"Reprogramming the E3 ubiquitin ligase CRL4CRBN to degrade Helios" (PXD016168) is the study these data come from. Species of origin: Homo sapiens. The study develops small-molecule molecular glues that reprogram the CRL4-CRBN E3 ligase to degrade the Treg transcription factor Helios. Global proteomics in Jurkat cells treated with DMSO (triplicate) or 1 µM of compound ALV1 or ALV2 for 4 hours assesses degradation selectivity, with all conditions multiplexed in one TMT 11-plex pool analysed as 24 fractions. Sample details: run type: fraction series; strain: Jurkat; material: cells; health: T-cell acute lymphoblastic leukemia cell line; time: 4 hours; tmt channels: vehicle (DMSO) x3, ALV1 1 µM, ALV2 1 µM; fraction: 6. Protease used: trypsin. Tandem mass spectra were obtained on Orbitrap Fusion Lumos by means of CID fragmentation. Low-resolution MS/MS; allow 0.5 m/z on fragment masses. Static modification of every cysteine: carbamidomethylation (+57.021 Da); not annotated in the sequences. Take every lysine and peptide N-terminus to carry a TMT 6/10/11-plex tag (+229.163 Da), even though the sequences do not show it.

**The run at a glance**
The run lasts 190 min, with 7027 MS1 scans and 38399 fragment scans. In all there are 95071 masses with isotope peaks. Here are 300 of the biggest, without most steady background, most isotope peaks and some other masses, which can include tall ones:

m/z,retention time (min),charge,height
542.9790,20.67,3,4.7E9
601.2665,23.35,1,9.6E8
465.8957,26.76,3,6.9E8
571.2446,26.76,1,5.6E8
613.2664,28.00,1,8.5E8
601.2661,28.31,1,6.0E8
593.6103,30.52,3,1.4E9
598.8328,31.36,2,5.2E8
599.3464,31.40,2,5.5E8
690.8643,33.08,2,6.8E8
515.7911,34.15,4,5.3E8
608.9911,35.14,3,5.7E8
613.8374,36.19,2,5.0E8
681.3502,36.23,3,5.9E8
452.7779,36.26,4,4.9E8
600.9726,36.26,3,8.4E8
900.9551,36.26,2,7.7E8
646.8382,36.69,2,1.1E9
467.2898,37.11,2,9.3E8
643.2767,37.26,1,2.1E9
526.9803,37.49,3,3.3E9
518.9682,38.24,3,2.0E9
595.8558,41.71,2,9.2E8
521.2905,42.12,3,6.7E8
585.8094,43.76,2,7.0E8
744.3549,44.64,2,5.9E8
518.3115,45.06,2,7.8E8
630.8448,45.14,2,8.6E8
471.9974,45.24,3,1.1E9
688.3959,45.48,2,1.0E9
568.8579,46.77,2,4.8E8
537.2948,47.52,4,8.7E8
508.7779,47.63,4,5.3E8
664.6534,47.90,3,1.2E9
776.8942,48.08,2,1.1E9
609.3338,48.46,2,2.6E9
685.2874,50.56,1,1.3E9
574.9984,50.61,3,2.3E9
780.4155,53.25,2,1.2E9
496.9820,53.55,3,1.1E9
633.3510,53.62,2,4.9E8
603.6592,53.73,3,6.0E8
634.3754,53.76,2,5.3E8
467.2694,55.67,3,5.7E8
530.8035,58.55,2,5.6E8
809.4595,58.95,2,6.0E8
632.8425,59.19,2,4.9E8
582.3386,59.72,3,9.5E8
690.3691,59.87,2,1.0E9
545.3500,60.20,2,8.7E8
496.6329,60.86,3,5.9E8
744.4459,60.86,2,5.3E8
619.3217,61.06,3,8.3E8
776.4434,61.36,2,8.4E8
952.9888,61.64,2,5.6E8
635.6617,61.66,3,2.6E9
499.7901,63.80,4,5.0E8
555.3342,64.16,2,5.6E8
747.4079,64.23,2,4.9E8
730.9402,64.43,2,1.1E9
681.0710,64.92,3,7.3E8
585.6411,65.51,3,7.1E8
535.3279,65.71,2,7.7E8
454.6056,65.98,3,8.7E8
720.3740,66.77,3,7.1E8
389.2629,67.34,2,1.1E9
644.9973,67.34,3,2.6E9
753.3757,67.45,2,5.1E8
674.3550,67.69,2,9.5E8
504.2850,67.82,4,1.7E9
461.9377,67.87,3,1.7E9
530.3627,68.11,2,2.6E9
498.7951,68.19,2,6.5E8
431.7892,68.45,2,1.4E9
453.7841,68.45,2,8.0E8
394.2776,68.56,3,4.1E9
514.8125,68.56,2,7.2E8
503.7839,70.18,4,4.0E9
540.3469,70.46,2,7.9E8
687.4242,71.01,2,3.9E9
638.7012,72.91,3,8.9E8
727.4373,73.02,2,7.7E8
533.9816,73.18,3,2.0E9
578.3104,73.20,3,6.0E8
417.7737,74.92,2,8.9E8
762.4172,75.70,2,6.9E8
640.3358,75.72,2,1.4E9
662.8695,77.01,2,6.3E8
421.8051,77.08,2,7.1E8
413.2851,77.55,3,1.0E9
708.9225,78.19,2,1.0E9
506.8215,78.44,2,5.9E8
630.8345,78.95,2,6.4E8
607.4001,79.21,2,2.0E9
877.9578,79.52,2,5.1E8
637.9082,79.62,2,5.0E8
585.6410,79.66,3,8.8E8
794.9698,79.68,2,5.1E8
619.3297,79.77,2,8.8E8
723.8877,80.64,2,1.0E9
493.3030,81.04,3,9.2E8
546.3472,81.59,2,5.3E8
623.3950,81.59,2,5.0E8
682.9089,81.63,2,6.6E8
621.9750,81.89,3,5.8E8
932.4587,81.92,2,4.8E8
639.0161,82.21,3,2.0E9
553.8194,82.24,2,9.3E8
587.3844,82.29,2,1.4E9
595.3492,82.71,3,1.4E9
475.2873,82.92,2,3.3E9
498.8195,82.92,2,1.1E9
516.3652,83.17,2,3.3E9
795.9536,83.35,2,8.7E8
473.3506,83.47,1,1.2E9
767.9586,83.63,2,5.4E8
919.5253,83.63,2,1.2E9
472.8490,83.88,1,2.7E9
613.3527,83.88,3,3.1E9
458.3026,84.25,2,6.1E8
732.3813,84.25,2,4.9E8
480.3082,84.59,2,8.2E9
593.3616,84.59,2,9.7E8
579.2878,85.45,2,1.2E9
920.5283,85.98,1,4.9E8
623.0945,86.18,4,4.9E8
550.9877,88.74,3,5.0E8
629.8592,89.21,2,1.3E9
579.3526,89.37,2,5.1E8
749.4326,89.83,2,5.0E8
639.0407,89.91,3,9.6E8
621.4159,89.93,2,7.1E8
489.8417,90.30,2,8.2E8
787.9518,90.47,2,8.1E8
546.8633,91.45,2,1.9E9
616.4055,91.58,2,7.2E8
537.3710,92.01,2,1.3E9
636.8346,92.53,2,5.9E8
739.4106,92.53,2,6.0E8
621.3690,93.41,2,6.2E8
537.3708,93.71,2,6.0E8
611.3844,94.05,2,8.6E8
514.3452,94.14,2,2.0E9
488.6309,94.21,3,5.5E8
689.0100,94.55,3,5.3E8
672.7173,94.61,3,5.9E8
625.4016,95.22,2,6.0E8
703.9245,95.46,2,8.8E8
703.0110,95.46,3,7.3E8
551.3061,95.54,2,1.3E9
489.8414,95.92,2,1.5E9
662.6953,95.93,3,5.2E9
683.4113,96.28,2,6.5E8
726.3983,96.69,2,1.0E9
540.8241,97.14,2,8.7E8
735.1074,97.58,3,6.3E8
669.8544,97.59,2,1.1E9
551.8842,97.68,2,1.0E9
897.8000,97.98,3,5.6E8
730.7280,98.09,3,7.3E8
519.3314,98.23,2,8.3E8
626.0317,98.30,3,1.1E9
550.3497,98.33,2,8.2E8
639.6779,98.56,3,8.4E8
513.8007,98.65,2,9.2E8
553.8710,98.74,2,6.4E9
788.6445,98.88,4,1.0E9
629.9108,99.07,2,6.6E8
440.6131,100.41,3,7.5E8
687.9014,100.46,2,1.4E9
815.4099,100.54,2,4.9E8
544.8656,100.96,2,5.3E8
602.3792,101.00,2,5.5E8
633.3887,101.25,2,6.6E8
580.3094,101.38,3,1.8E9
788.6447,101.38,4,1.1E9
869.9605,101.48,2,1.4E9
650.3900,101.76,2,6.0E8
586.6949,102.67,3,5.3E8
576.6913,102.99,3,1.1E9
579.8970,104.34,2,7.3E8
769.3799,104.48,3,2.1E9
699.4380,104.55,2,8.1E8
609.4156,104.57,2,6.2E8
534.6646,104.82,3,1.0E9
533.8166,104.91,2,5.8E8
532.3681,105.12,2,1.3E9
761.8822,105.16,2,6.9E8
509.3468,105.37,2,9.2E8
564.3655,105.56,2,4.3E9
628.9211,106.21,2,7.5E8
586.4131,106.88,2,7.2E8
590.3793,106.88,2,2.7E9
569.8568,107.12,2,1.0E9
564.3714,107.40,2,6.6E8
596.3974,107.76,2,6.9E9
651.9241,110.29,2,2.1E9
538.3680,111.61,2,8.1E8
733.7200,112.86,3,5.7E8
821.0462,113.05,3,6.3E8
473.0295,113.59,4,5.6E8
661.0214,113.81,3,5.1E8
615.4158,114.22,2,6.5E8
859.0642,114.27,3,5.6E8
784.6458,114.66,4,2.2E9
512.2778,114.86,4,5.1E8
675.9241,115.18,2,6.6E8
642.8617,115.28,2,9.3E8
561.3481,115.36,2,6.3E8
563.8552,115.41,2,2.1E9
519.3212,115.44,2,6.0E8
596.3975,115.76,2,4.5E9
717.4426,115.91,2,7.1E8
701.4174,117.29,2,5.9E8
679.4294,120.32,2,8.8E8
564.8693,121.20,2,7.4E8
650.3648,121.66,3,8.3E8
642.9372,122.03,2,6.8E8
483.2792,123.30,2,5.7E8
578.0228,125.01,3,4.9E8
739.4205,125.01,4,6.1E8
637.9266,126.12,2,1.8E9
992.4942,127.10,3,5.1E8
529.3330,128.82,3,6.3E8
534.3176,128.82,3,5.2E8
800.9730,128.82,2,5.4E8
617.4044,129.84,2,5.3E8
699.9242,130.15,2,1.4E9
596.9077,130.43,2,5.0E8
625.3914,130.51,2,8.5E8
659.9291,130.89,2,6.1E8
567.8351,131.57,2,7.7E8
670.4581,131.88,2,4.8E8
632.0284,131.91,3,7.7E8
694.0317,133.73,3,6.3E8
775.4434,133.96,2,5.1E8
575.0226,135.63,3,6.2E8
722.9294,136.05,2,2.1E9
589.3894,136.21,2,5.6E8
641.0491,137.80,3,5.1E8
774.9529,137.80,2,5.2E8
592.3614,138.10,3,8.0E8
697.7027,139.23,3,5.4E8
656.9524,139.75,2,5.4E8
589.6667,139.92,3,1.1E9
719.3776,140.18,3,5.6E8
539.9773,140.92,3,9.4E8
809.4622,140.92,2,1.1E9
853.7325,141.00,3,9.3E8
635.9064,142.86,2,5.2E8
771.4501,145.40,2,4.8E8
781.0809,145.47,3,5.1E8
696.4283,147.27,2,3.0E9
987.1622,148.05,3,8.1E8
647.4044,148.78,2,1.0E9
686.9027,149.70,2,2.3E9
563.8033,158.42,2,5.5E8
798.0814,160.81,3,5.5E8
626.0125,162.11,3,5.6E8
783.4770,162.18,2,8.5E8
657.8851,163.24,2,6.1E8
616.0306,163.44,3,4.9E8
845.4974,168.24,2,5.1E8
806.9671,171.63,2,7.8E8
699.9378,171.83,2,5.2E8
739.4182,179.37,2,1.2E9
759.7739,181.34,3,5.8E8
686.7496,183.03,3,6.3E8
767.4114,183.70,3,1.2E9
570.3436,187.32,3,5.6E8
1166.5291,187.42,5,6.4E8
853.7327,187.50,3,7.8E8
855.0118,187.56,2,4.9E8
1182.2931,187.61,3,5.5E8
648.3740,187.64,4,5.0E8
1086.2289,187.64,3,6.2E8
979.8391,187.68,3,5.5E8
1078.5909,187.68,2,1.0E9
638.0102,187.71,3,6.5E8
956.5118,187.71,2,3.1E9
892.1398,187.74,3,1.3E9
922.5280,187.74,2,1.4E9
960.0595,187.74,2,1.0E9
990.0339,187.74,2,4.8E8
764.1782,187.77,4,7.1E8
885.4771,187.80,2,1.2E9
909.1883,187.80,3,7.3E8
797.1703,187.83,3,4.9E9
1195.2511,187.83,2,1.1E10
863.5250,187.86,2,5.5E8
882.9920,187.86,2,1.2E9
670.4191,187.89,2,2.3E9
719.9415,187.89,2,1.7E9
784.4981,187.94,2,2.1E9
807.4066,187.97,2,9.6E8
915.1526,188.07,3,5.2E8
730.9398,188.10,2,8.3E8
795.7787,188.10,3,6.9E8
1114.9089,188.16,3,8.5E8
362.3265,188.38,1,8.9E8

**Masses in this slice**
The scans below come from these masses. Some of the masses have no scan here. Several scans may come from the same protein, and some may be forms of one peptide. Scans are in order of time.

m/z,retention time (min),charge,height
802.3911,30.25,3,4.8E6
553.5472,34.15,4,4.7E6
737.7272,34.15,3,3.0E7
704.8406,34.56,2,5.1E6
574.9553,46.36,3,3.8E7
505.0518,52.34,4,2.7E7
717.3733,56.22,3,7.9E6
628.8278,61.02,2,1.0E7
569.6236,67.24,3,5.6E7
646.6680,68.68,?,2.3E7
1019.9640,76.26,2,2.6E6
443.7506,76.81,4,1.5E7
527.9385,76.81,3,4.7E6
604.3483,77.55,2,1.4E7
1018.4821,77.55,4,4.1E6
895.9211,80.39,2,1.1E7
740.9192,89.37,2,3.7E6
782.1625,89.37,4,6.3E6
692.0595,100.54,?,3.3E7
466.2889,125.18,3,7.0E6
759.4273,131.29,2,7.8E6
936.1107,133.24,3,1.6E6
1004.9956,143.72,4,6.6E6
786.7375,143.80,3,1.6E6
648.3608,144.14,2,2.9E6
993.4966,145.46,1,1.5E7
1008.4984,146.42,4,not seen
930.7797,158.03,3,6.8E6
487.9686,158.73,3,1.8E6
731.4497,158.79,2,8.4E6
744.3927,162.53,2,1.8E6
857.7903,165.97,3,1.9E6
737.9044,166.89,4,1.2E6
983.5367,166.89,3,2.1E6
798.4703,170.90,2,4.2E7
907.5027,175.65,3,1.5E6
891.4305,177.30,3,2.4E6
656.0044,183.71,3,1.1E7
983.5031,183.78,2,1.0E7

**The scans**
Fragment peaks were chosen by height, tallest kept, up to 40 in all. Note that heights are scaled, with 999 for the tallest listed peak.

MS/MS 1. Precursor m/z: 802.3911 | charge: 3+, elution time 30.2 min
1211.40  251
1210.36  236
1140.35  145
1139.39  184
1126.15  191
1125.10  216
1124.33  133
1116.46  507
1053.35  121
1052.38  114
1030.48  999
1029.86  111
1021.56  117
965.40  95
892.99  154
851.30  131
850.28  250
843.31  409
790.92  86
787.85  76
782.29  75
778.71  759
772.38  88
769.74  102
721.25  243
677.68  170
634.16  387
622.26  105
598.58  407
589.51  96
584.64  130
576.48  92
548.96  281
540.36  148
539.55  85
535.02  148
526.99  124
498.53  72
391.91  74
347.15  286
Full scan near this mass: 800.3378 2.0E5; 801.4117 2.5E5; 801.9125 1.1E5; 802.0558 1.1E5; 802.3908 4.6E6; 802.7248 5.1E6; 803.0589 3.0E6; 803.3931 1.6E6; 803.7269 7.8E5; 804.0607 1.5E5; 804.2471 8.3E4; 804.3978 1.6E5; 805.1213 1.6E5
ID: AVRPEVNTVASSDEVCDGDR (99%)
From: Lysine-specific demethylase PHF2 (PHF2, O75151)
Assigned peaks: 1030.48 -> b17^2, 778.71 -> b13^2, 1116.46 -> b19^2, 843.31 -> b14^2, 598.58 -> b9^2, 634.16 -> b10^2, 347.15 -> y3, 548.96 -> b8^2, 850.28 -> y7, 721.25 -> y6, 1210.36 -> y11, 1139.39 -> y10, 677.68 -> b11^2, 1140.35 -> y10 M+1, 851.30 -> y7 M+1, 1053.35 -> y19^2, 1052.38 -> y9, 622.26 -> y5, 965.40 -> y8, 782.29 -> b5, 391.91 -> b5^2, 498.53 -> b7^2

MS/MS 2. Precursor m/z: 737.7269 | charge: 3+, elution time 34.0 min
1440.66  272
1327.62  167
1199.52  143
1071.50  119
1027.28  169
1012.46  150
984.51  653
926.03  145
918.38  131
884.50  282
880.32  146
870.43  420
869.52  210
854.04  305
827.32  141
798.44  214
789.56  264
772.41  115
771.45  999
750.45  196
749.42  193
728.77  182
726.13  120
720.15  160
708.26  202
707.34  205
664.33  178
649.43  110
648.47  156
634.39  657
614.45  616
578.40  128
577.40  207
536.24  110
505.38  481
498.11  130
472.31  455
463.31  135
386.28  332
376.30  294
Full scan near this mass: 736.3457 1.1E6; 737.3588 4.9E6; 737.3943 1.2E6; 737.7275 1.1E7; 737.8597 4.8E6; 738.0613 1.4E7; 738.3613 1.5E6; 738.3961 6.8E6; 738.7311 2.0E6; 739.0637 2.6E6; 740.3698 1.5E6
ID: IEPGTAADSQQIHEEK (99%)
From: Fanconi anemia group D2 protein (FANCD2, Q9BXW9)
Assigned peaks: 771.45 -> y4, 634.39 -> y3, 984.51 -> b8, 614.45 -> y8^2, 505.38 -> y2, 472.31 -> b2, 870.43 -> y14^2, 386.28 -> y4^2, 854.04 -> b14^2, 376.30 -> y1, 884.50 -> y5, 1440.66 -> b12, 789.56 -> b13^2, 798.44 -> b6, 869.52 -> b7, 707.34 -> y10^2, 664.33 -> b11^2, 1327.62 -> b11, 1012.46 -> y6, 926.03 -> y15-H2O^2, 1199.52 -> b10, 918.38 -> b15^2, 1071.50 -> b9, 772.41 -> y4 M+1, 536.24 -> b9^2

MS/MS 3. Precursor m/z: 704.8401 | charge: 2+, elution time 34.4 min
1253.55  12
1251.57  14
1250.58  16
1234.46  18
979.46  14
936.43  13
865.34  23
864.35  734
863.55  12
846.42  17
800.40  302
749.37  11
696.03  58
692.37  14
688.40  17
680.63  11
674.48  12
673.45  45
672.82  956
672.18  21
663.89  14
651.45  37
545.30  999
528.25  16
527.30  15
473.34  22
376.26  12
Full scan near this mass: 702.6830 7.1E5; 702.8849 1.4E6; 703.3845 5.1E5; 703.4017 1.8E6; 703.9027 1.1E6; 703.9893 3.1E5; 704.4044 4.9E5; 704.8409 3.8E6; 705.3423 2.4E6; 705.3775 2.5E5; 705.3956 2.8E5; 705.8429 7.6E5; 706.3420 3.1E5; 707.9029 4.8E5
ID: SM[Oxidation]VWDPSGER (99%)
From: Aladin (AAAS, Q9NRG9)
Assigned peaks: 545.30 -> y5, 864.35 -> b5, 696.03 -> p-H2O^2, 865.34 -> b5 M+1, 473.34 -> y8^2

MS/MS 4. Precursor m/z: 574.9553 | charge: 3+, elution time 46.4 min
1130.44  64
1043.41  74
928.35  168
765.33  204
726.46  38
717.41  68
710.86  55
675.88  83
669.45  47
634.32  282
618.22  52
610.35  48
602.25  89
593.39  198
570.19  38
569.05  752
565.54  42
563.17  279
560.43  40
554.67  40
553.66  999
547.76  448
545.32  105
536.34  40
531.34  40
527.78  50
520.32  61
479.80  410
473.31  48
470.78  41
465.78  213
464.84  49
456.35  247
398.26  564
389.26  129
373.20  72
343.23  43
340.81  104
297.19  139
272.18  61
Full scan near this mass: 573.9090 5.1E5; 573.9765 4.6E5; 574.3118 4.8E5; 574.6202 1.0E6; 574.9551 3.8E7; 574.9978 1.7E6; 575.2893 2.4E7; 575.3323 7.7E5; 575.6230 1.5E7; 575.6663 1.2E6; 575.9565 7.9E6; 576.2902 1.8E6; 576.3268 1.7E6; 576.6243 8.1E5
ID: LLHSDYMNM[Oxidation]TPR (80%) / LLHSDYM[Oxidation]NMTPR (15%)
The fragments leave the site open.
From: T-cell-specific surface glycoprotein CD28 (CD28, P10747)
Assigned peaks, taking the likeliest candidate: 569.05 -> p-H2O^3, 398.26 -> b5^2, 479.80 -> b6^2, 634.32 -> y5, 456.35 -> b2, 765.33 -> y6, 593.39 -> b3, 928.35 -> y7, 297.19 -> b3^2, 389.26 -> b5-H2O^2, 545.32 -> b7^2, 340.81 -> b4^2, 602.25 -> b8^2, 675.88 -> b9^2, 1043.41 -> y8, 373.20 -> y3, 717.41 -> b10-H2O^2, 1130.44 -> y9, 272.18 -> y2, 520.32 -> y4, 464.84 -> y7^2, 343.23 -> b1, 470.78 -> b6-H2O^2, 536.34 -> b7-H2O^2, 726.46 -> b10^2

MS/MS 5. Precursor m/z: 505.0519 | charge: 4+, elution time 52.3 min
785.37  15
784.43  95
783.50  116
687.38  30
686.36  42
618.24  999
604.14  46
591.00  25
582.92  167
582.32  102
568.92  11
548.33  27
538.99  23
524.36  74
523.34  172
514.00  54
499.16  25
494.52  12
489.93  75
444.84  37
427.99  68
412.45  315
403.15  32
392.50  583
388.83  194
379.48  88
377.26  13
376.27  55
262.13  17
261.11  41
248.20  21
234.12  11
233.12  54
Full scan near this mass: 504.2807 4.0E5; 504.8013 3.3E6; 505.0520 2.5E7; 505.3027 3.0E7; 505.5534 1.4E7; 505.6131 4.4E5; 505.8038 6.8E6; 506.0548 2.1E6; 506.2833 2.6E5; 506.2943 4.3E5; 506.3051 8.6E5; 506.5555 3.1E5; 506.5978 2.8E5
ID: unknown

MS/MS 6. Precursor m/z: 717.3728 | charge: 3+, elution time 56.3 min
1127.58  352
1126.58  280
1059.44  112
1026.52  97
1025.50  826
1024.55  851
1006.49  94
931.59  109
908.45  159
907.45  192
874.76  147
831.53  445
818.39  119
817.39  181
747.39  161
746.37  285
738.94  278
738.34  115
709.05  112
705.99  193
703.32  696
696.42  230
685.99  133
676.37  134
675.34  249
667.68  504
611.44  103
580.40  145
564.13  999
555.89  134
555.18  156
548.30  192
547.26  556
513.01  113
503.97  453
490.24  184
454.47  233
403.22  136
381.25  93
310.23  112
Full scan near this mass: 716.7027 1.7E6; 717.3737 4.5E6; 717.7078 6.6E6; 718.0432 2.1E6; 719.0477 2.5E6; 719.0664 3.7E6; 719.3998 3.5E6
ID: QTYSESVPVIAAQGSNNR (90%)
From: Centrosomal protein of 120 kDa (CEP120, Q8N960)
Assigned peaks: 564.13 -> y11^2, 1024.55 -> b7, 703.32 -> b11^2, 547.26 -> y5, 667.68 -> b10^2, 746.37 -> y7, 1126.58 -> y11, 675.34 -> y6, 907.45 -> b6-H2O, 548.30 -> y5 M+1, 490.24 -> y4, 817.39 -> y8, 747.39 -> y7 M+1, 874.76 -> b15^2, 403.22 -> y3, 676.37 -> y6 M+1, 818.39 -> y8 M+1, 738.34 -> b12^2, 931.59 -> b16^2, 1006.49 -> b7-H2O

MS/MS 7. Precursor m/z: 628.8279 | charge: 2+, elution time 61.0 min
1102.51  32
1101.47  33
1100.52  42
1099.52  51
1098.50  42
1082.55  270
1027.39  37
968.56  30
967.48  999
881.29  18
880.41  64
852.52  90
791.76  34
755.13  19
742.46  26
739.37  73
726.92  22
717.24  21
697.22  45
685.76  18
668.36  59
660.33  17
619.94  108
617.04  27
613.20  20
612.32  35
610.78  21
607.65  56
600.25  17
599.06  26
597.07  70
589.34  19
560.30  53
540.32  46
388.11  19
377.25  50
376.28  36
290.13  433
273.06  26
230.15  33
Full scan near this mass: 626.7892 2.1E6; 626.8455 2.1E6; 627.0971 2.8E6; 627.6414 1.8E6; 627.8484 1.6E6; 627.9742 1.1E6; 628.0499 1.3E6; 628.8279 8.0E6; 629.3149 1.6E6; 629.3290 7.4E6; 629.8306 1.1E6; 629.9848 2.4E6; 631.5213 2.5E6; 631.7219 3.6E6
ID: FYQALDDR (99%)
From: 1-acyl-sn-glycerol-3-phosphate acyltransferase epsilon (AGPAT5, Q9NUQ2)
Assigned peaks: 967.48 -> b6, 290.13 -> y2, 1082.55 -> b7, 619.94 -> p-H2O^2, 852.52 -> b5, 739.37 -> b4, 880.41 -> y7, 668.36 -> b3, 377.25 -> b1, 540.32 -> b2, 968.56 -> b6 M+1, 273.06 -> y2-NH3, 717.24 -> y6, 388.11 -> y3-NH3, 589.34 -> y5, 881.29 -> y7 M+1

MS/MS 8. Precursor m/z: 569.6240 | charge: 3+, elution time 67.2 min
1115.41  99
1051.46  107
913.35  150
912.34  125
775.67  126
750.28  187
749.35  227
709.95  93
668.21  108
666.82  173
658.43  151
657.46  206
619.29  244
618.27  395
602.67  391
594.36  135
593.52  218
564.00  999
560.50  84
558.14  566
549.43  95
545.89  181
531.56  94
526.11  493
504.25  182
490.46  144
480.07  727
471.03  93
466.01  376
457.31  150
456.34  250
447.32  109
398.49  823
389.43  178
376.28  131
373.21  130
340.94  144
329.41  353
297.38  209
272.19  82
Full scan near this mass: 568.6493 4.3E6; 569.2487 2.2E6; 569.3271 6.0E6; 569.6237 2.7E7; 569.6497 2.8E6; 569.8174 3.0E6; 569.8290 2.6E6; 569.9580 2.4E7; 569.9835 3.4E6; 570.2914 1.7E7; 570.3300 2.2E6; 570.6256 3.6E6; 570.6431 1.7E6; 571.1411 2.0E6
ID: LLHSDYMNMTPR (99%)
From: T-cell-specific surface glycoprotein CD28 (CD28, P10747)
Assigned peaks: 564.00 -> p-H2O^3, 398.49 -> b5^2, 480.07 -> b6^2, 558.14 -> y9^2, 618.27 -> y5, 602.67 -> b8^2, 456.34 -> b2, 749.35 -> y6, 593.52 -> b3 or b8-H2O^2, 297.38 -> b3^2, 504.25 -> y4, 340.94 -> b4^2, 373.21 -> y3, 912.34 -> y7, 668.21 -> b9^2, 272.19 -> y2

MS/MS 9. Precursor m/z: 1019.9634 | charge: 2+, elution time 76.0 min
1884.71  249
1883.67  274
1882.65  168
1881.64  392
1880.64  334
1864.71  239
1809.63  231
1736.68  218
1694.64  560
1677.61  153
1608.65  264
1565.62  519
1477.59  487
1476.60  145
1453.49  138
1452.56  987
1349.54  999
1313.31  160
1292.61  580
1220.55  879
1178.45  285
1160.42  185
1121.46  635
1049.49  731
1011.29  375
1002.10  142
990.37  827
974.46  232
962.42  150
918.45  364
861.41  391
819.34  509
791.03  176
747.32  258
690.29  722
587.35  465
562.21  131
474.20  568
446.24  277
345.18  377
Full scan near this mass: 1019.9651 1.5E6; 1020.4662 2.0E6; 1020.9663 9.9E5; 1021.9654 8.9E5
ID: DEICNEMVEQMQQR (99%)
From: Kinesin-like protein KIF20A (KIF20A, O95235)
Assigned peaks: 1349.54 -> b9, 1452.56 -> y11, 1220.55 -> b8, 990.37 -> b6, 1049.49 -> y8, 690.29 -> y5, 1121.46 -> b7, 1292.61 -> y10, 474.20 -> b2, 1694.64 -> y13, 1565.62 -> y12, 819.34 -> y6, 1477.59 -> b10, 587.35 -> b3, 861.41 -> b5, 345.18 -> b1, 1011.29 -> p-H2O^2, 918.45 -> y7, 1178.45 -> y9, 446.24 -> a2, 1608.65 -> b11, 747.32 -> b4, 1864.71 -> b13, 1736.68 -> b12, 1160.42 -> y9-H2O, 1677.61 -> y13-NH3, 962.42 -> a6, 1453.49 -> y11 M+1, 562.21 -> y4

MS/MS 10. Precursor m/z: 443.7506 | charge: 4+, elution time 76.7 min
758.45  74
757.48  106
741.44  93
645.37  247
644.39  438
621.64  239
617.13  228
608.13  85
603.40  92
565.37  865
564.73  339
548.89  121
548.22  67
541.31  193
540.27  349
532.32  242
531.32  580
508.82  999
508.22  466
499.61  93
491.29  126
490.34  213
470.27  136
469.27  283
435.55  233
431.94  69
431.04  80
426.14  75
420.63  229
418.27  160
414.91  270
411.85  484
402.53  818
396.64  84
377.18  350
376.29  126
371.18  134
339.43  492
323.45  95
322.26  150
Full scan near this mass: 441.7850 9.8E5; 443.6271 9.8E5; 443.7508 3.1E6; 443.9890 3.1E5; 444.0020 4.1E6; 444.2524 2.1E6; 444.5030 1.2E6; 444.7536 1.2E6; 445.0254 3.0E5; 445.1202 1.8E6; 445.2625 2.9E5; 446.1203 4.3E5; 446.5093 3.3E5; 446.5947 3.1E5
ID: TSLLLHNSHAFFR (99%)
From: Fanconi anemia group D2 protein (FANCD2, Q9BXW9)
Assigned peaks: 531.32 -> b3, 339.43 -> y8^3 or y5^2, 411.85 -> b9^3, 508.22 -> y8^2, 644.39 -> b4, 377.18 -> y9^3, 540.27 -> y4, 564.73 -> y9^2, 469.27 -> y3, 532.32 -> b3 M+1, 621.64 -> y10^2, 617.13 -> b9^2, 418.27 -> b2, 322.26 -> y2, 757.48 -> b5, 548.22 -> b8^2

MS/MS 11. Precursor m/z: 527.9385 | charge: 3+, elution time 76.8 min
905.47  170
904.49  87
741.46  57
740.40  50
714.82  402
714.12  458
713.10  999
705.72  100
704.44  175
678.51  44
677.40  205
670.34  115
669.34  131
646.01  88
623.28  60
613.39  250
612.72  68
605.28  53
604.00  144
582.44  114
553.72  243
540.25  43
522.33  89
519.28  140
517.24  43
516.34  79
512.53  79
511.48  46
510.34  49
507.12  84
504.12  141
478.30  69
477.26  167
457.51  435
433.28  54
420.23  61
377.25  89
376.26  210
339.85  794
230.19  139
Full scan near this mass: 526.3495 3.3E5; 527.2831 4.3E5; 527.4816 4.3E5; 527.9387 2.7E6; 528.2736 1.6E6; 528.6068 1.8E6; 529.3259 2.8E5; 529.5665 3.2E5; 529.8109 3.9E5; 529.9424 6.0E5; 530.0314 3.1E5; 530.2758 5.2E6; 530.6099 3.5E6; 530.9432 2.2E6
ID: not identified

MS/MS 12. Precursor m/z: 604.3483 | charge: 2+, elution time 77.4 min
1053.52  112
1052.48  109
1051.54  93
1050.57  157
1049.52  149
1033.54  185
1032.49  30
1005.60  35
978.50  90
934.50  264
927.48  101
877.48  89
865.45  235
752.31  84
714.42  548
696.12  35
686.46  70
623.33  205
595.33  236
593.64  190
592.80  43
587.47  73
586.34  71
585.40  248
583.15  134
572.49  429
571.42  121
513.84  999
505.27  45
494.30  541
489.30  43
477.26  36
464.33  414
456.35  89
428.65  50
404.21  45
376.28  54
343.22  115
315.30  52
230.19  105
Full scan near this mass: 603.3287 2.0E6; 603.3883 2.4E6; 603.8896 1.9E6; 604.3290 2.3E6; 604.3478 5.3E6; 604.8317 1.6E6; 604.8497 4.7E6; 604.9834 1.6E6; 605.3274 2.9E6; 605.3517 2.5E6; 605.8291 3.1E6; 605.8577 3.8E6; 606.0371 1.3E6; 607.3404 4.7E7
ID: LLEEYGVR (99%)
From: Probable JmjC domain-containing histone demethylation protein 2C (JMJD1C, Q15652)
Assigned peaks: 714.42 -> b4, 494.30 -> y4, 934.50 -> b6, 585.40 -> b3, 595.33 -> p-H2O^2, 865.45 -> y7, 623.33 -> y5, 1033.54 -> b7, 343.22 -> b1, 456.35 -> b2, 877.48 -> b5, 752.31 -> y6, 586.34 -> b3 M+1, 686.46 -> a4, 315.30 -> a1, 477.26 -> y4-NH3, 1005.60 -> a7

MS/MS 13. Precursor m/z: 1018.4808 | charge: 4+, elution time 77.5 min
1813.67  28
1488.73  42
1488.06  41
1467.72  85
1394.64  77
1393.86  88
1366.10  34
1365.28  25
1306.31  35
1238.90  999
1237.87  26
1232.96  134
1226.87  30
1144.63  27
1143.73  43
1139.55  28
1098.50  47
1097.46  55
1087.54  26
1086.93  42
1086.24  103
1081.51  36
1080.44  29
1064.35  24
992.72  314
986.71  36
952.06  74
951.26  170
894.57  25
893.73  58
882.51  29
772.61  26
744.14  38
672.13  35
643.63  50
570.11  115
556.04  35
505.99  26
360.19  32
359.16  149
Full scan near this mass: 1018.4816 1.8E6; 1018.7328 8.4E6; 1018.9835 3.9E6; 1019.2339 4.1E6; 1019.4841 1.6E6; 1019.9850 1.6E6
ID: GRPASLAGAQFGGSGLEDRPSSGSWGSGDQSSSSFDPSR (90%)
From: Transcription factor E2-alpha (TCF3, P15923)
Assigned peaks: 359.16 -> y3, 570.11 -> b10^2, 1086.24 -> y21^2, 1393.86 -> y28^2, 893.73 -> b17^2, 1097.46 -> y10, 643.63 -> b11^2, 1098.50 -> y10 M+1, 1143.73 -> y22^2, 1488.06 -> b29^2, 744.14 -> b14^2, 672.13 -> b12^2, 360.19 -> y3 M+1, 1080.44 -> y10-NH3, 1813.67 -> y18-NH3, 505.99 -> b9^2, 772.61 -> b15^2, 1365.28 -> y27^2

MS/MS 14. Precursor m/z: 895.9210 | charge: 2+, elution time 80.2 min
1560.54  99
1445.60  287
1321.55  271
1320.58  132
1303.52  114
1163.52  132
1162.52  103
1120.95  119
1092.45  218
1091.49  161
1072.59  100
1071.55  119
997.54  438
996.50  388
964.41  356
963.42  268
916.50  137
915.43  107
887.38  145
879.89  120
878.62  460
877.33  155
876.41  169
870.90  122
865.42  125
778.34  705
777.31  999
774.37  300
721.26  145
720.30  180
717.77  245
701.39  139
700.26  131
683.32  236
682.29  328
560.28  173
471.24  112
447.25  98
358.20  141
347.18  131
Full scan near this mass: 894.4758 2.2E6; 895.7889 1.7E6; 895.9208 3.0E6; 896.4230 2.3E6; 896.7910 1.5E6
ID: no peptide assigned

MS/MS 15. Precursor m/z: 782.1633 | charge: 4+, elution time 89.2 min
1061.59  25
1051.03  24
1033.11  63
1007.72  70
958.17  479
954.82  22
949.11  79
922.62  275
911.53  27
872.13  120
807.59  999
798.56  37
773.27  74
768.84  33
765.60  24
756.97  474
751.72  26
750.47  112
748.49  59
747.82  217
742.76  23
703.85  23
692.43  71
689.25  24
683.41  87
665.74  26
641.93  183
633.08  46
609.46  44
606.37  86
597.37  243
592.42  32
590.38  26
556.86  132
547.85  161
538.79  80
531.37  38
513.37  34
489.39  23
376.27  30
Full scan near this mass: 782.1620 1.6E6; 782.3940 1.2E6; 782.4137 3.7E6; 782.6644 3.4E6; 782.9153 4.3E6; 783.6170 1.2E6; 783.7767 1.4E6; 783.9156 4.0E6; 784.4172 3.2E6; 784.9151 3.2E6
ID: HIGDDGSNSVATEPWLRPGTSETLK (99%)
From: Centrosome and spindle pole-associated protein 1 (CSPP1, Q1MSJ5)
Assigned peaks: 807.59 -> y12^2, 958.17 -> y15^2, 756.97 -> b13^2, 922.62 -> y14^2, 597.37 -> b10-H2O^2, 747.82 -> b13-H2O^2, 641.93 -> b11^2, 547.85 -> b9-H2O^2, 556.86 -> b9^2, 872.13 -> y13^2, 683.41 -> b12-H2O^2 or b17-H2O^3, 606.37 -> b10^2, 538.79 -> y12^3, 692.43 -> b12^2, 1033.11 -> b17^2, 531.37 -> y8^2, 513.37 -> b8^2, 376.27 -> y1, 911.53 -> b7, 590.38 -> y3, 1061.59 -> y8, 1051.03 -> y17^2, 489.39 -> y2

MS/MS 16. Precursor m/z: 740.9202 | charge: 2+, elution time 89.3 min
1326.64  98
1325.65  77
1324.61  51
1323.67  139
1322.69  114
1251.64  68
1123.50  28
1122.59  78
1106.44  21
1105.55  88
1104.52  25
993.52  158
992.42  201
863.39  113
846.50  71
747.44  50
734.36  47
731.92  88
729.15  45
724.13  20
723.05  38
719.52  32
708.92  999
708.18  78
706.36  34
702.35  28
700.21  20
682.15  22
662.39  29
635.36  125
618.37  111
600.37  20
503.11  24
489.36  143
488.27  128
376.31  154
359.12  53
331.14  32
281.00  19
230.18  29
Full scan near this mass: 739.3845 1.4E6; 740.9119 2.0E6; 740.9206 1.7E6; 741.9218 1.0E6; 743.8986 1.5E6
ID: EEFVEEIK (99%)
From: Zinc finger MYND domain-containing protein 11 (ZMYND11, Q15326)
Assigned peaks: 992.42 -> b6, 993.52 -> y6, 376.31 -> y1, 489.36 -> y2, 488.27 -> b2, 635.36 -> b3, 863.39 -> b5, 618.37 -> y3, 1105.55 -> b7, 731.92 -> p-H2O^2, 1122.59 -> y7, 846.50 -> y5, 359.12 -> b1, 747.44 -> y4, 734.36 -> b4, 706.36 -> a4, 331.14 -> a1, 1123.50 -> y7 M+1, 1104.52 -> y7-H2O, 1106.44 -> b7 M+1, 600.37 -> y3-H2O

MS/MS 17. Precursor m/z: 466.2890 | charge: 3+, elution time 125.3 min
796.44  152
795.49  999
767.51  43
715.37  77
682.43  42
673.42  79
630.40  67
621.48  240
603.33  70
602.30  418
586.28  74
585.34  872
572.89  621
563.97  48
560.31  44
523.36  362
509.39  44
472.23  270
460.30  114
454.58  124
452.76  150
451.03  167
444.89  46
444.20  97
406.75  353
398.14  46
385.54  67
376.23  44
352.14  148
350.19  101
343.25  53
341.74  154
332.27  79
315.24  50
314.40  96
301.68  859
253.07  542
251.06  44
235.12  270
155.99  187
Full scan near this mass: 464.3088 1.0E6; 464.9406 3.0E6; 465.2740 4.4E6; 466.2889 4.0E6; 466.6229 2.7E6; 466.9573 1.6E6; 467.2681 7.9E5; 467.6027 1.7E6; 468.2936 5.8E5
ID: IEIPIHIVPH (99%)
From: Lys-63-specific deubiquitinase BRCC36 (BRCC3, P46736)
Assigned peaks: 795.49 -> b5, 585.34 -> b3, 301.68 -> y5^2, 572.89 -> b8^2, 253.07 -> y2, 602.30 -> y5, 523.36 -> b7^2, 406.75 -> y7^2, 472.23 -> b2, 235.12 -> y2-H2O, 621.48 -> b9^2, 155.99 -> y1, 341.74 -> b4^2, 796.44 -> b5 M+1, 352.14 -> y3, 460.30 -> p-H2O^3, 444.20 -> a2, 715.37 -> y6, 586.28 -> b3 M+1, 603.33 -> y5 M+1, 343.25 -> b1, 563.97 -> b8-H2O^2, 682.43 -> b4

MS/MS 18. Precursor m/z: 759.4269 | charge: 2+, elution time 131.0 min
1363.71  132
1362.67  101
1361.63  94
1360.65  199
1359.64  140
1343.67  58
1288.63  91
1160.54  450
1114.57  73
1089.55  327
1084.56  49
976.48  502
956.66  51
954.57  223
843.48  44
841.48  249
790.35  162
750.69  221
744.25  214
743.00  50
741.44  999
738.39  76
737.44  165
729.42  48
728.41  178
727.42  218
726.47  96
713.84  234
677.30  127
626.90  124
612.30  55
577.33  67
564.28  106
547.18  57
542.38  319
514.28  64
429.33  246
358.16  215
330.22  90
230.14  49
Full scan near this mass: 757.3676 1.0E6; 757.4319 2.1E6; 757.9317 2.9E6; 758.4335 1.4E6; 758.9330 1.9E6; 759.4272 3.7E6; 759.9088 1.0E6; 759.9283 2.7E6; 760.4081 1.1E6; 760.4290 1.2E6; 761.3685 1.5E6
ID: QAIWLLCTGAR (99%)
From: Small ribosomal subunit protein uS7 (RPS5, P46782)
Assigned peaks: 976.48 -> y8, 1160.54 -> y10, 1089.55 -> y9, 542.38 -> b3, 841.48 -> b5, 429.33 -> b2, 954.57 -> b6, 750.69 -> p-H2O^2, 358.16 -> b1, 728.41 -> b4, 790.35 -> y7, 677.30 -> y6, 564.28 -> y5, 330.22 -> a1, 1114.57 -> b7, 514.28 -> a3, 1343.67 -> b10, 547.18 -> y5-NH3, 729.42 -> b4 M+1

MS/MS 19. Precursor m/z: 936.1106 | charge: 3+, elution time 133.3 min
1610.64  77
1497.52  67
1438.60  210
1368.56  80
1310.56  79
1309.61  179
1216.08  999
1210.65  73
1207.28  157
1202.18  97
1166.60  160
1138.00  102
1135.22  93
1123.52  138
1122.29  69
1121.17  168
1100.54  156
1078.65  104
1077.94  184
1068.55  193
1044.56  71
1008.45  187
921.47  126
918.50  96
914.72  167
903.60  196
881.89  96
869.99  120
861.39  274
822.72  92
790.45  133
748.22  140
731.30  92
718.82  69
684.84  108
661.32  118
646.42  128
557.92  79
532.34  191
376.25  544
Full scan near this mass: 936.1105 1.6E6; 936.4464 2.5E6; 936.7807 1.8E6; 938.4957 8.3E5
ID: NSESTLFDSVEGDGAM[Oxidation]MEEGVK (90%) / NSESTLFDSVEGDGAMM[Oxidation]EEGVK (5%)
The fragments leave the site open.
From: Transcription termination factor 1 (TTF1, Q15361)
Assigned peaks, taking the likeliest candidate: 1216.08 -> b21^2, 376.25 -> y1, 861.39 -> b6, 1438.60 -> b11, 1068.55 -> y7, 532.34 -> y3, 1008.45 -> b7, 1309.61 -> b10, 1166.60 -> b20^2, 1207.28 -> b21-H2O^2, 748.22 -> b5 or b12^2, 1123.52 -> b8, 790.45 -> y5, 921.47 -> y6, 869.99 -> b15^2, 661.32 -> y4, 684.84 -> y11^2, 1138.00 -> b19^2, 731.30 -> b5-NH3, 1368.56 -> y11, 1310.56 -> b10 M+1, 1610.64 -> b13, 1210.65 -> b9, 1497.52 -> y12

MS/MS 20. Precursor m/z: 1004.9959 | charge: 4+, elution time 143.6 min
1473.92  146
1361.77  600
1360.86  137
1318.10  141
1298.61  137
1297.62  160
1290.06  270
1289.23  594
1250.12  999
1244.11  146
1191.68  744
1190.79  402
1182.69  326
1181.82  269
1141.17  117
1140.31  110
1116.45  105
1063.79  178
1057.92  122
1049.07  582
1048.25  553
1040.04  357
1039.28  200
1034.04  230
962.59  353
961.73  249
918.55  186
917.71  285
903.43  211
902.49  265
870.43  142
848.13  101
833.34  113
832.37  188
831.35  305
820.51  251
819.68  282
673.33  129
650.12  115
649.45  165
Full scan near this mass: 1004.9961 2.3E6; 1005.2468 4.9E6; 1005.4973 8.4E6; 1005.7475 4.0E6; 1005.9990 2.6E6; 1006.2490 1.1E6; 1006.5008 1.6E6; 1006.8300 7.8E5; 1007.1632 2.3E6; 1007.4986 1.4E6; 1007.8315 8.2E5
ID: ALASIYSPDHSSNNFSSSPSTPVGSPQGLAGTSQWPR (90%)
From: Transcription factor E2-alpha (TCF3, P15923)
Assigned peaks: 1049.07 -> y21^2, 1048.25 -> b18^2, 1190.79 -> b21^2, 831.35 -> y7, 917.71 -> b15^2 or b7-H2O, 819.68 -> y16^2, 902.49 -> y8, 832.37 -> y7 M+1, 649.45 -> y12^2, 1297.62 -> y12, 1360.86 -> b25^2, 1298.61 -> y12 M+1, 673.33 -> y5, 1140.31 -> b20^2

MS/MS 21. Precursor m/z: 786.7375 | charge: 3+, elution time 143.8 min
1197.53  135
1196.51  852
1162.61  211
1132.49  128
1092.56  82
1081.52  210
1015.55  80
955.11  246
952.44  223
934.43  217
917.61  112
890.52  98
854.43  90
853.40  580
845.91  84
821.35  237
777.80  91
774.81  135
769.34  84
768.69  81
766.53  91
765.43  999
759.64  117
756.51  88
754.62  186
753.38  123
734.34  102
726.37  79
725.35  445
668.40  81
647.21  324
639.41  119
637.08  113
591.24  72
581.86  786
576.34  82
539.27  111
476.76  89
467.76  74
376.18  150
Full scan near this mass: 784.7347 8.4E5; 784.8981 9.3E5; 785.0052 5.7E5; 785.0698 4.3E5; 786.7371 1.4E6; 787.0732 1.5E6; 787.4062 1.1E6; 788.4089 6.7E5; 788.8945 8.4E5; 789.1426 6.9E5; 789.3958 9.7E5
ID: DM[Oxidation]VTELFDPLVQGEVQHR (99%)
From: EKC/KEOPS complex subunit GON7 (GON7, Q9BXV9)
Assigned peaks: 1196.51 -> b8, 581.86 -> y10^2, 853.40 -> y7, 725.35 -> y6, 647.21 -> b9^2, 821.35 -> b5, 952.44 -> y8, 1162.61 -> y10, 1081.52 -> b7, 1197.53 -> b8 M+1, 753.38 -> b11^2, 639.41 -> y11^2, 539.27 -> y4, 854.43 -> y7 M+1, 476.76 -> y8^2, 769.34 -> y13^2, 845.91 -> b13^2, 1092.56 -> b17^2, 668.40 -> y5, 726.37 -> y6 M+1, 591.24 -> b3

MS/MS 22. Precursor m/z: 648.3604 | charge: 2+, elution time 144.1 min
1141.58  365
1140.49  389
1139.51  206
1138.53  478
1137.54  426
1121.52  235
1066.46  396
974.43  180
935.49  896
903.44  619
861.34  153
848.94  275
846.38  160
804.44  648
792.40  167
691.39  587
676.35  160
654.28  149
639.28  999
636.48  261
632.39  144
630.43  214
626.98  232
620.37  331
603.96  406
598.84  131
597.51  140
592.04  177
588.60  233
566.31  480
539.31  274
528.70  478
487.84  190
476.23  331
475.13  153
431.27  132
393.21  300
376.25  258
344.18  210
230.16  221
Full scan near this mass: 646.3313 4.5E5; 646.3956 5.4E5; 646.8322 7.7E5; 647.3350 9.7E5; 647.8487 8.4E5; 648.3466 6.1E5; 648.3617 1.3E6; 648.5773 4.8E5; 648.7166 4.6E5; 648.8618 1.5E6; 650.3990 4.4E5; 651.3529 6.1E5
ID: YGGIALMWR (99%)
From: 6-phosphogluconate dehydrogenase, decarboxylating (PGD, P52209)
Assigned peaks: 639.28 -> p-H2O^2, 935.49 -> b7, 804.44 -> b6, 903.44 -> y8, 691.39 -> b5, 620.37 -> b4, 393.21 -> b1, 1121.52 -> b8, 344.18 -> y2-NH3, 676.35 -> y5, 846.38 -> y7, 475.13 -> y3-NH3

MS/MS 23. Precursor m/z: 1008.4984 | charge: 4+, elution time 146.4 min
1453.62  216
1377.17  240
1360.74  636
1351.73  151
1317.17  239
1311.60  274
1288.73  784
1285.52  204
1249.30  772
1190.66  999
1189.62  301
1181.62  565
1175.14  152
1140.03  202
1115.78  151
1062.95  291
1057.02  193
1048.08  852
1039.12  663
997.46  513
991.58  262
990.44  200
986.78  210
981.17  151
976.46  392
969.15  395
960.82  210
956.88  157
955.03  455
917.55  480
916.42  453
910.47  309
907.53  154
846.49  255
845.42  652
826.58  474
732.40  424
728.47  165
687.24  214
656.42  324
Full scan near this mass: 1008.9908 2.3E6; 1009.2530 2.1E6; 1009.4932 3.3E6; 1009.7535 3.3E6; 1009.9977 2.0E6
ID: ALASIYSPDHSSNNFSSSPSTPVGSPQGLAGTSQWPR[Methyl] (35%)
From: Transcription factor E2-alpha (TCF3, P15923), if the peptide is right
Assigned peaks: 1190.66 -> b21^2, 1048.08 -> b18^2, 1288.73 -> b23^2, 845.42 -> y7, 1360.74 -> b25^2, 917.55 -> b15^2 or b7-H2O, 826.58 -> y16^2, 916.42 -> y8, 969.15 -> y19^2, 656.42 -> y12^2, 1311.60 -> y12, 846.49 -> y7 M+1, 1317.17 -> b24^2, 687.24 -> y5, 960.82 -> b16^2 or y19-NH3^2, 1140.03 -> b20^2, 728.47 -> y14^2, 907.53 -> a7, 1351.73 -> b25-H2O^2

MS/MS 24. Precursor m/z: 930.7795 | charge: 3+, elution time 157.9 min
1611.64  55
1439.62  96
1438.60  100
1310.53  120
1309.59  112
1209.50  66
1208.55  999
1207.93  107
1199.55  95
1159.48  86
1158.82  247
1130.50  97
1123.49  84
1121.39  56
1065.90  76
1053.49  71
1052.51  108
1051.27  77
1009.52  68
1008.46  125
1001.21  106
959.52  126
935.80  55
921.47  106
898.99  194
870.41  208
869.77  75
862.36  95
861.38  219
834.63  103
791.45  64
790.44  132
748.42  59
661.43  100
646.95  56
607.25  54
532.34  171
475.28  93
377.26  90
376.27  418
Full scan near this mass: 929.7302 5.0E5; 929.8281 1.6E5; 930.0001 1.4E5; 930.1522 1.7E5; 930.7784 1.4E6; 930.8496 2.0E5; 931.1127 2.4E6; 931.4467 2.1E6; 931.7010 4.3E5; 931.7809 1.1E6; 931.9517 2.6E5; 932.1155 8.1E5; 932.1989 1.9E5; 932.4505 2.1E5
Compared with scan 19, this peptide measures about 15.99 Da lighter. Recurring here: that scan's b10, b11, b15^2, y1, y3, y4, y5 and y6. Moved by the same mass, divided by the ion's charge: that scan's b20^2 to 1158.82, b21^2 to 1207.93, y7 to 1052.51.
ID: NSESTLFDSVEGDGAMMEEGVK (99%)
From: Transcription termination factor 1 (TTF1, Q15361)
Assigned peaks: 376.27 -> y1, 1158.82 -> b20^2, 861.38 -> b6, 532.34 -> y3, 790.44 -> y5, 1008.46 -> b7, 1309.59 -> b10, 1052.51 -> y7, 1207.93 -> b21^2, 921.47 -> y6, 1001.21 -> b17^2, 834.63 -> y14^2 or b14^2, 661.43 -> y4, 1438.60 -> b11, 1439.62 -> b11 M+1, 862.36 -> b6 M+1, 475.28 -> y2, 377.26 -> y1 M+1, 1123.49 -> b8 or y8, 1065.90 -> b18^2, 869.77 -> b15^2, 1053.49 -> y7 M+1, 1009.52 -> b7 M+1, 791.45 -> y5 M+1, 935.80 -> b16^2

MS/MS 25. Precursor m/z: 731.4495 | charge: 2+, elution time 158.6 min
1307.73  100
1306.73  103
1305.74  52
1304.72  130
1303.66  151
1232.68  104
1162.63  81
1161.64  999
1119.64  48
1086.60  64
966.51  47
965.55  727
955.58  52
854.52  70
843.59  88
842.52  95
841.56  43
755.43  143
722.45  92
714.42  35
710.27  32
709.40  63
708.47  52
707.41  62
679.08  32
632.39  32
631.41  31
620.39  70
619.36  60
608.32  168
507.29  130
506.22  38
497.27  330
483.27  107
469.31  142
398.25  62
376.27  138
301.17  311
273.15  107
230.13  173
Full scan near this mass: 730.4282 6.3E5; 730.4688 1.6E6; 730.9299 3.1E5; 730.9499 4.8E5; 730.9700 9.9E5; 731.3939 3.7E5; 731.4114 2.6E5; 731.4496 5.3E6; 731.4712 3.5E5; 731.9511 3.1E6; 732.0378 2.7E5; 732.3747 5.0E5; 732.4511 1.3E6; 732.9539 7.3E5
ID: APVPLFTMK (99%)
From: Kinesin-like protein KIF18B (KIF18B, Q86Y91)
Assigned peaks: 1161.64 -> y8, 965.55 -> y6, 497.27 -> b3, 301.17 -> b1, 608.32 -> y3, 755.43 -> y4, 469.31 -> a3, 376.27 -> y1, 507.29 -> y2, 483.27 -> y6^2, 273.15 -> a1, 722.45 -> p-H2O^2, 1162.63 -> y8 M+1, 854.52 -> b6, 1086.60 -> b8, 707.41 -> b5, 398.25 -> b2, 955.58 -> b7, 966.51 -> y6 M+1

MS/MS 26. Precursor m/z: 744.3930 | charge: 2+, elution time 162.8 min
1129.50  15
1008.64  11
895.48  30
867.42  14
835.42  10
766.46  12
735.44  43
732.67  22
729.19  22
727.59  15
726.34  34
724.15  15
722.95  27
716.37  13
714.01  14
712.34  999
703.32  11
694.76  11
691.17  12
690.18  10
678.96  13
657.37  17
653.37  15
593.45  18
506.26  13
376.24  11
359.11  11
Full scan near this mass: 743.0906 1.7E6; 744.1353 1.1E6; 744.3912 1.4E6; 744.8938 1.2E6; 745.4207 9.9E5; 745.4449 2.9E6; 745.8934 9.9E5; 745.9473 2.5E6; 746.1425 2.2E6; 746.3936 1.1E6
ID: EFFLELTM[Oxidation]GR (90%)
From: Cytoplasmic FMR1-interacting protein 1 (CYFIP1, Q7L576) (or a close relative)
Assigned peaks: 735.44 -> p-H2O^2, 895.48 -> b5

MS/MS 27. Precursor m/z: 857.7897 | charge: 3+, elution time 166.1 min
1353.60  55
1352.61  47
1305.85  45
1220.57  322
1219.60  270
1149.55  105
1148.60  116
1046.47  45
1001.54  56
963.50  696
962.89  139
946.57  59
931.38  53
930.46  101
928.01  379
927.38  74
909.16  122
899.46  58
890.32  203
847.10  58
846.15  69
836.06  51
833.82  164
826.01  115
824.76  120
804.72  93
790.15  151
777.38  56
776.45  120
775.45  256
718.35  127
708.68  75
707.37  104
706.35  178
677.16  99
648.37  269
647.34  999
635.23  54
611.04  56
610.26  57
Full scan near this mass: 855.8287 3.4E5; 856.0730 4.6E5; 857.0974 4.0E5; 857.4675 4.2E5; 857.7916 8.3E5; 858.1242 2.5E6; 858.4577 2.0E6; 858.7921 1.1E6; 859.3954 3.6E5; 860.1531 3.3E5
ID: VGSTDAGIAFAPVYSMGAPSSK (90%)
From: Probable JmjC domain-containing histone demethylation protein 2C (JMJD1C, Q15652)
Assigned peaks: 647.34 -> y4, 1219.60 -> b11, 648.37 -> y4 M+1, 775.45 -> y6, 833.82 -> b15^2, 790.15 -> b14^2, 962.89 -> b18^2, 718.35 -> y5, 776.45 -> y6 M+1, 1148.60 -> b10, 1149.55 -> b10 M+1, 930.46 -> b8, 677.16 -> y11^2, 927.38 -> b17^2, 899.46 -> b16^2, 610.26 -> b11^2, 1001.54 -> b9, 931.38 -> b8 M+1, 1352.61 -> y11

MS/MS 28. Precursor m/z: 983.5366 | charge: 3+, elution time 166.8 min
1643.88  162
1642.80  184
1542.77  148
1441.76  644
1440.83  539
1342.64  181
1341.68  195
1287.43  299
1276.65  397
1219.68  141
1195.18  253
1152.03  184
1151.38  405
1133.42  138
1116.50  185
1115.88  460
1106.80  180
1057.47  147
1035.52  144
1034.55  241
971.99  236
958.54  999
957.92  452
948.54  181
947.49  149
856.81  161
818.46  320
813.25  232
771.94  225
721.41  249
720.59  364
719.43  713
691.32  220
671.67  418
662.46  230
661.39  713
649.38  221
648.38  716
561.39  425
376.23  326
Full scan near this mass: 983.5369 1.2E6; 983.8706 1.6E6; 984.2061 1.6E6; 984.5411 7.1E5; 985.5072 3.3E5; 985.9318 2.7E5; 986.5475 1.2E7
ID: ASSSVPASLAQLVTTSNASEVASGQK (90%)
From: Centrosomal protein of 120 kDa (CEP120, Q8N960)
Assigned peaks: 648.38 -> y4, 661.39 -> b5, 719.43 -> y5, 1440.83 -> b13, 1115.88 -> b21^2, 957.92 -> b18^2, 561.39 -> y3, 1151.38 -> b22^2, 720.59 -> y5 M+1, 376.23 -> y1, 818.46 -> y6, 1287.43 -> b25^2, 1034.55 -> y8, 813.25 -> b15-H2O^2, 662.46 -> b5 M+1, 771.94 -> b14^2, 649.38 -> y4 M+1, 1341.68 -> b12, 1642.80 -> b15, 1342.64 -> b12 M+1, 1106.80 -> b21-H2O^2, 1643.88 -> b15 M+1, 947.49 -> y7, 1035.52 -> y8 M+1, 1219.68 -> y10

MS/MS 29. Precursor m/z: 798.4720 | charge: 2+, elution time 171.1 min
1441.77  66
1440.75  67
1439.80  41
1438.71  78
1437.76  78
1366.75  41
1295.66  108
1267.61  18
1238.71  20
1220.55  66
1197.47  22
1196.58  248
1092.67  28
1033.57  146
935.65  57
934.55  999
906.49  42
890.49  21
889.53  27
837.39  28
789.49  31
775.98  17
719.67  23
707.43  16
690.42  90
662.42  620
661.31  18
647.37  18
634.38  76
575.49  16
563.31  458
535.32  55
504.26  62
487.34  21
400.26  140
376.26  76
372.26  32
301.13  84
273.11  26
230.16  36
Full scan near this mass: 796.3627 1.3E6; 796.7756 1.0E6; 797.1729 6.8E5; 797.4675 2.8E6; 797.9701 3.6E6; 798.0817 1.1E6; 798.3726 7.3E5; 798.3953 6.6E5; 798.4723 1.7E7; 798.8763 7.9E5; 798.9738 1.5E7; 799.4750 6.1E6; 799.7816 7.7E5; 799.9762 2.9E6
ID: AVYVPFWQK (99%)
From: Transcription termination factor 1 (TTF1, Q15361)
Assigned peaks: 934.55 -> y5, 662.42 -> b4, 563.31 -> b3, 1196.58 -> y7, 1033.57 -> y6, 400.26 -> b2, 1295.66 -> y8, 690.42 -> y3, 301.13 -> b1, 376.26 -> y1, 634.38 -> a4, 1220.55 -> b8, 504.26 -> y2, 935.65 -> y5 M+1, 535.32 -> a3, 906.49 -> b6, 372.26 -> a2, 789.49 -> p-H2O^2, 1092.67 -> b7, 837.39 -> y4, 273.11 -> a1, 1197.47 -> y7 M+1, 487.34 -> y2-NH3

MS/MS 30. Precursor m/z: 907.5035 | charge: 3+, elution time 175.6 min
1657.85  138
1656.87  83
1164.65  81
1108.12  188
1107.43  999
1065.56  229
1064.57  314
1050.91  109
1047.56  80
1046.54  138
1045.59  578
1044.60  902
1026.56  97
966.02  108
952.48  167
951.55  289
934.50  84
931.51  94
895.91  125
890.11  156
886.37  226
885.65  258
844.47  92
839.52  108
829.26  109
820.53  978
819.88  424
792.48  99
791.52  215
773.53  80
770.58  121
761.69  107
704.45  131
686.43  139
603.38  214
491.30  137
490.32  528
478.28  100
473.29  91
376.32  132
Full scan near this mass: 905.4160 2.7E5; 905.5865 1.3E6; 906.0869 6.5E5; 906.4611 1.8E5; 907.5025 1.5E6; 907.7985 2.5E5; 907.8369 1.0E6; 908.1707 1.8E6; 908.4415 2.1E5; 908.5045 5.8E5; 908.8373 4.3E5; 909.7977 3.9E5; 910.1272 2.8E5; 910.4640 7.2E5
ID: NQTLSASLPLDSTVICSTINK (99%)
From: Probable JmjC domain-containing histone demethylation protein 2C (JMJD1C, Q15652)
Assigned peaks: 1107.43 -> b19-H2O^2, 1044.60 -> b8, 1045.59 -> b8 M+1, 490.32 -> y2, 819.88 -> b14-H2O^2, 1064.57 -> y7, 951.55 -> y6, 885.65 -> b15^2, 1065.56 -> y7 M+1, 791.52 -> y5, 603.38 -> y3, 952.48 -> y6 M+1, 686.43 -> b4, 491.30 -> y2 M+1, 376.32 -> y1, 704.45 -> y4, 895.91 -> y14^2, 770.58 -> b13-H2O^2, 829.26 -> b14^2, 792.48 -> y5 M+1, 1026.56 -> b8-H2O, 931.51 -> b7, 844.47 -> b6, 473.29 -> y2-NH3, 934.50 -> y6-NH3, 1656.87 -> b14

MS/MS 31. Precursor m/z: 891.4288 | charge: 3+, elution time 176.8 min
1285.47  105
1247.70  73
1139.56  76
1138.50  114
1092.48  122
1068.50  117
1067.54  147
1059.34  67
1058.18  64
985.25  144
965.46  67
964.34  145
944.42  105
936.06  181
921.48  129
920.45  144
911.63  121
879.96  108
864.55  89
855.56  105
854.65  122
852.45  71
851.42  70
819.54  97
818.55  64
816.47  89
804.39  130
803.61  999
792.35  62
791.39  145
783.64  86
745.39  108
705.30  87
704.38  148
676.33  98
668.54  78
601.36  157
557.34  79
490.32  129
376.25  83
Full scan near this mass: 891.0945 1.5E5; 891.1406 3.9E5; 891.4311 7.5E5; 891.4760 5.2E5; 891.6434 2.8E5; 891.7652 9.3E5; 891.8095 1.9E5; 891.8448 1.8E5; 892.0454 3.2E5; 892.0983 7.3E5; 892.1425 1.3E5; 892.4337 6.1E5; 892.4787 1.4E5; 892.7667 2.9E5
ID: DVLGMAQDEM[Oxidation]AQAFEDWNK (99%)
From: 6-phosphogluconate dehydrogenase, decarboxylating (PGD, P52209)
Assigned peaks: 803.61 -> b13^2, 1067.54 -> y6, 791.39 -> y4, 964.34 -> y14^2, 920.45 -> y5, 490.32 -> y2, 1092.48 -> b17^2, 1068.50 -> y6 M+1, 1138.50 -> y7, 745.39 -> b5, 944.42 -> b7, 676.33 -> y3, 816.47 -> b6, 376.25 -> y1, 557.34 -> b3, 668.54 -> b10^2, 1139.56 -> y7 M+1, 792.35 -> y4 M+1

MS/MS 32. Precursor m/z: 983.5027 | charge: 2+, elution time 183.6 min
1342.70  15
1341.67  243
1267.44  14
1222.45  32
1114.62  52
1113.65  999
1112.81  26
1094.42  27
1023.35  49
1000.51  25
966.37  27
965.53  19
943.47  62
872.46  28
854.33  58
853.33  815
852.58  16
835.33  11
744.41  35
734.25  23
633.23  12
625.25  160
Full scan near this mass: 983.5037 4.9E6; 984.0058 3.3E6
ID: AVSTGVQAGIPMPCFTT (90%)
From: 6-phosphogluconate dehydrogenase, decarboxylating (PGD, P52209)
Assigned peaks: 1113.65 -> b10, 853.33 -> y7, 1341.67 -> b12, 625.25 -> y5, 943.47 -> b8, 854.33 -> y7 M+1, 1114.62 -> b10 M+1, 1023.35 -> y9, 744.41 -> b6, 1222.45 -> y11, 872.46 -> b7, 966.37 -> y8, 1094.42 -> y10, 1000.51 -> b9, 1342.70 -> b12 M+1, 835.33 -> y7-H2O

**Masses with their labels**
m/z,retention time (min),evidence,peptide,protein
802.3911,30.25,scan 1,AVRPEVNTVASSDEVCDGDR,PHF2
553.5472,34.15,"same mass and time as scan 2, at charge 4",IEPGTAADSQQIHEEK,FANCD2
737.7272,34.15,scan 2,IEPGTAADSQQIHEEK,FANCD2
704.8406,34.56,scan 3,SM[Oxidation]VWDPSGER,AAAS
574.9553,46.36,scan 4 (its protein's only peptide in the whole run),LLHSDYMNM[Oxidation]TPR (site uncertain),CD28 (rests on one peptide)
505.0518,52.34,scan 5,unlabelled,-
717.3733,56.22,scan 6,QTYSESVPVIAAQGSNNR,CEP120
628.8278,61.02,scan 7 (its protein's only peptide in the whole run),FYQALDDR,AGPAT5 (rests on one peptide)
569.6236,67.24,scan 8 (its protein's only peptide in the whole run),LLHSDYMNMTPR,CD28 (rests on one peptide)
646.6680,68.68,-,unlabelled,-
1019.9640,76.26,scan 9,DEICNEMVEQMQQR,KIF20A
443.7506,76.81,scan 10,TSLLLHNSHAFFR,FANCD2
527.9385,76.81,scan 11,unlabelled,-
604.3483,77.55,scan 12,LLEEYGVR,JMJD1C
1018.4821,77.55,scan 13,GRPASLAGAQFGGSGLEDRPSSGSWGSGDQSSSSFDPSR,TCF3
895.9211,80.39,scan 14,unlabelled,-
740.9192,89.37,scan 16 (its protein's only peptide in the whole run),EEFVEEIK,ZMYND11 (rests on one peptide)
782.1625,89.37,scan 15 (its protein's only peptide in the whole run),HIGDDGSNSVATEPWLRPGTSETLK,CSPP1 (rests on one peptide)
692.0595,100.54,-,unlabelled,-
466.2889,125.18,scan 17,IEIPIHIVPH,BRCC3
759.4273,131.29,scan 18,QAIWLLCTGAR,RPS5
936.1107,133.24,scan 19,NSESTLFDSVEGDGAM[Oxidation]MEEGVK (site uncertain),TTF1
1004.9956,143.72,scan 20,ALASIYSPDHSSNNFSSSPSTPVGSPQGLAGTSQWPR,TCF3
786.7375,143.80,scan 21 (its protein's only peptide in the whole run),DM[Oxidation]VTELFDPLVQGEVQHR,GON7 (rests on one peptide)
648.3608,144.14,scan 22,YGGIALMWR,PGD
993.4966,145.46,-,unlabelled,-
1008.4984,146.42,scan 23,ALASIYSPDHSSNNFSSSPSTPVGSPQGLAGTSQWPR[Methyl] (only a guess),"TCF3, if the peptide is right"
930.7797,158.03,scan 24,NSESTLFDSVEGDGAMMEEGVK,TTF1
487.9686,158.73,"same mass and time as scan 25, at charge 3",APVPLFTMK,KIF18B
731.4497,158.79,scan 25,APVPLFTMK,KIF18B
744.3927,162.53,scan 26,EFFLELTM[Oxidation]GR,CYFIP1 (or a close relative)
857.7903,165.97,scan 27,VGSTDAGIAFAPVYSMGAPSSK,JMJD1C
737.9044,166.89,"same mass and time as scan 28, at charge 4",ASSSVPASLAQLVTTSNASEVASGQK,CEP120
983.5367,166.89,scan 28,ASSSVPASLAQLVTTSNASEVASGQK,CEP120
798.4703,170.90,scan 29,AVYVPFWQK,TTF1
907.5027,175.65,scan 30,NQTLSASLPLDSTVICSTINK,JMJD1C
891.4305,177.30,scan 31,DVLGMAQDEM[Oxidation]AQAFEDWNK,PGD
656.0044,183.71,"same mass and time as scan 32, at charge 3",AVSTGVQAGIPMPCFTT,PGD
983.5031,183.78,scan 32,AVSTGVQAGIPMPCFTT,PGD

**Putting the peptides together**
- Scans 2 and 10: 2 peptides of Fanconi anemia group D2 protein (FANCD2, Q9BXW9). These scans cover residues 914-926 and 1249-1264 of its 1451 residues.
- Scans 6 and 28: 2 peptides of Centrosomal protein of 120 kDa (CEP120, Q8N960). These scans cover residues 419-444 and 575-592 of its 986 residues.
- Scans 12, 27 and 30: 3 peptides of Probable JmjC domain-containing histone demethylation protein 2C (JMJD1C, Q15652). These scans cover residues 1509-1529, 2079-2100 and 2439-2446 of its 2540 residues.
- Scans 13 and 20: 2 peptides of Transcription factor E2-alpha (TCF3, P15923). These scans cover residues 35-73 and 335-371 of its 654 residues. Scan 23 may belong here too.
- Scans 19, 24 and 29: 2 peptides of Transcription termination factor 1 (TTF1, Q15361). These scans cover residues 413-434 and 809-817 of its 905 residues.
- Scans 22, 31 and 32: 3 peptides of 6-phosphogluconate dehydrogenase, decarboxylating (PGD, P52209). These scans cover residues 207-225, 355-363 and 409-425 of its 483 residues.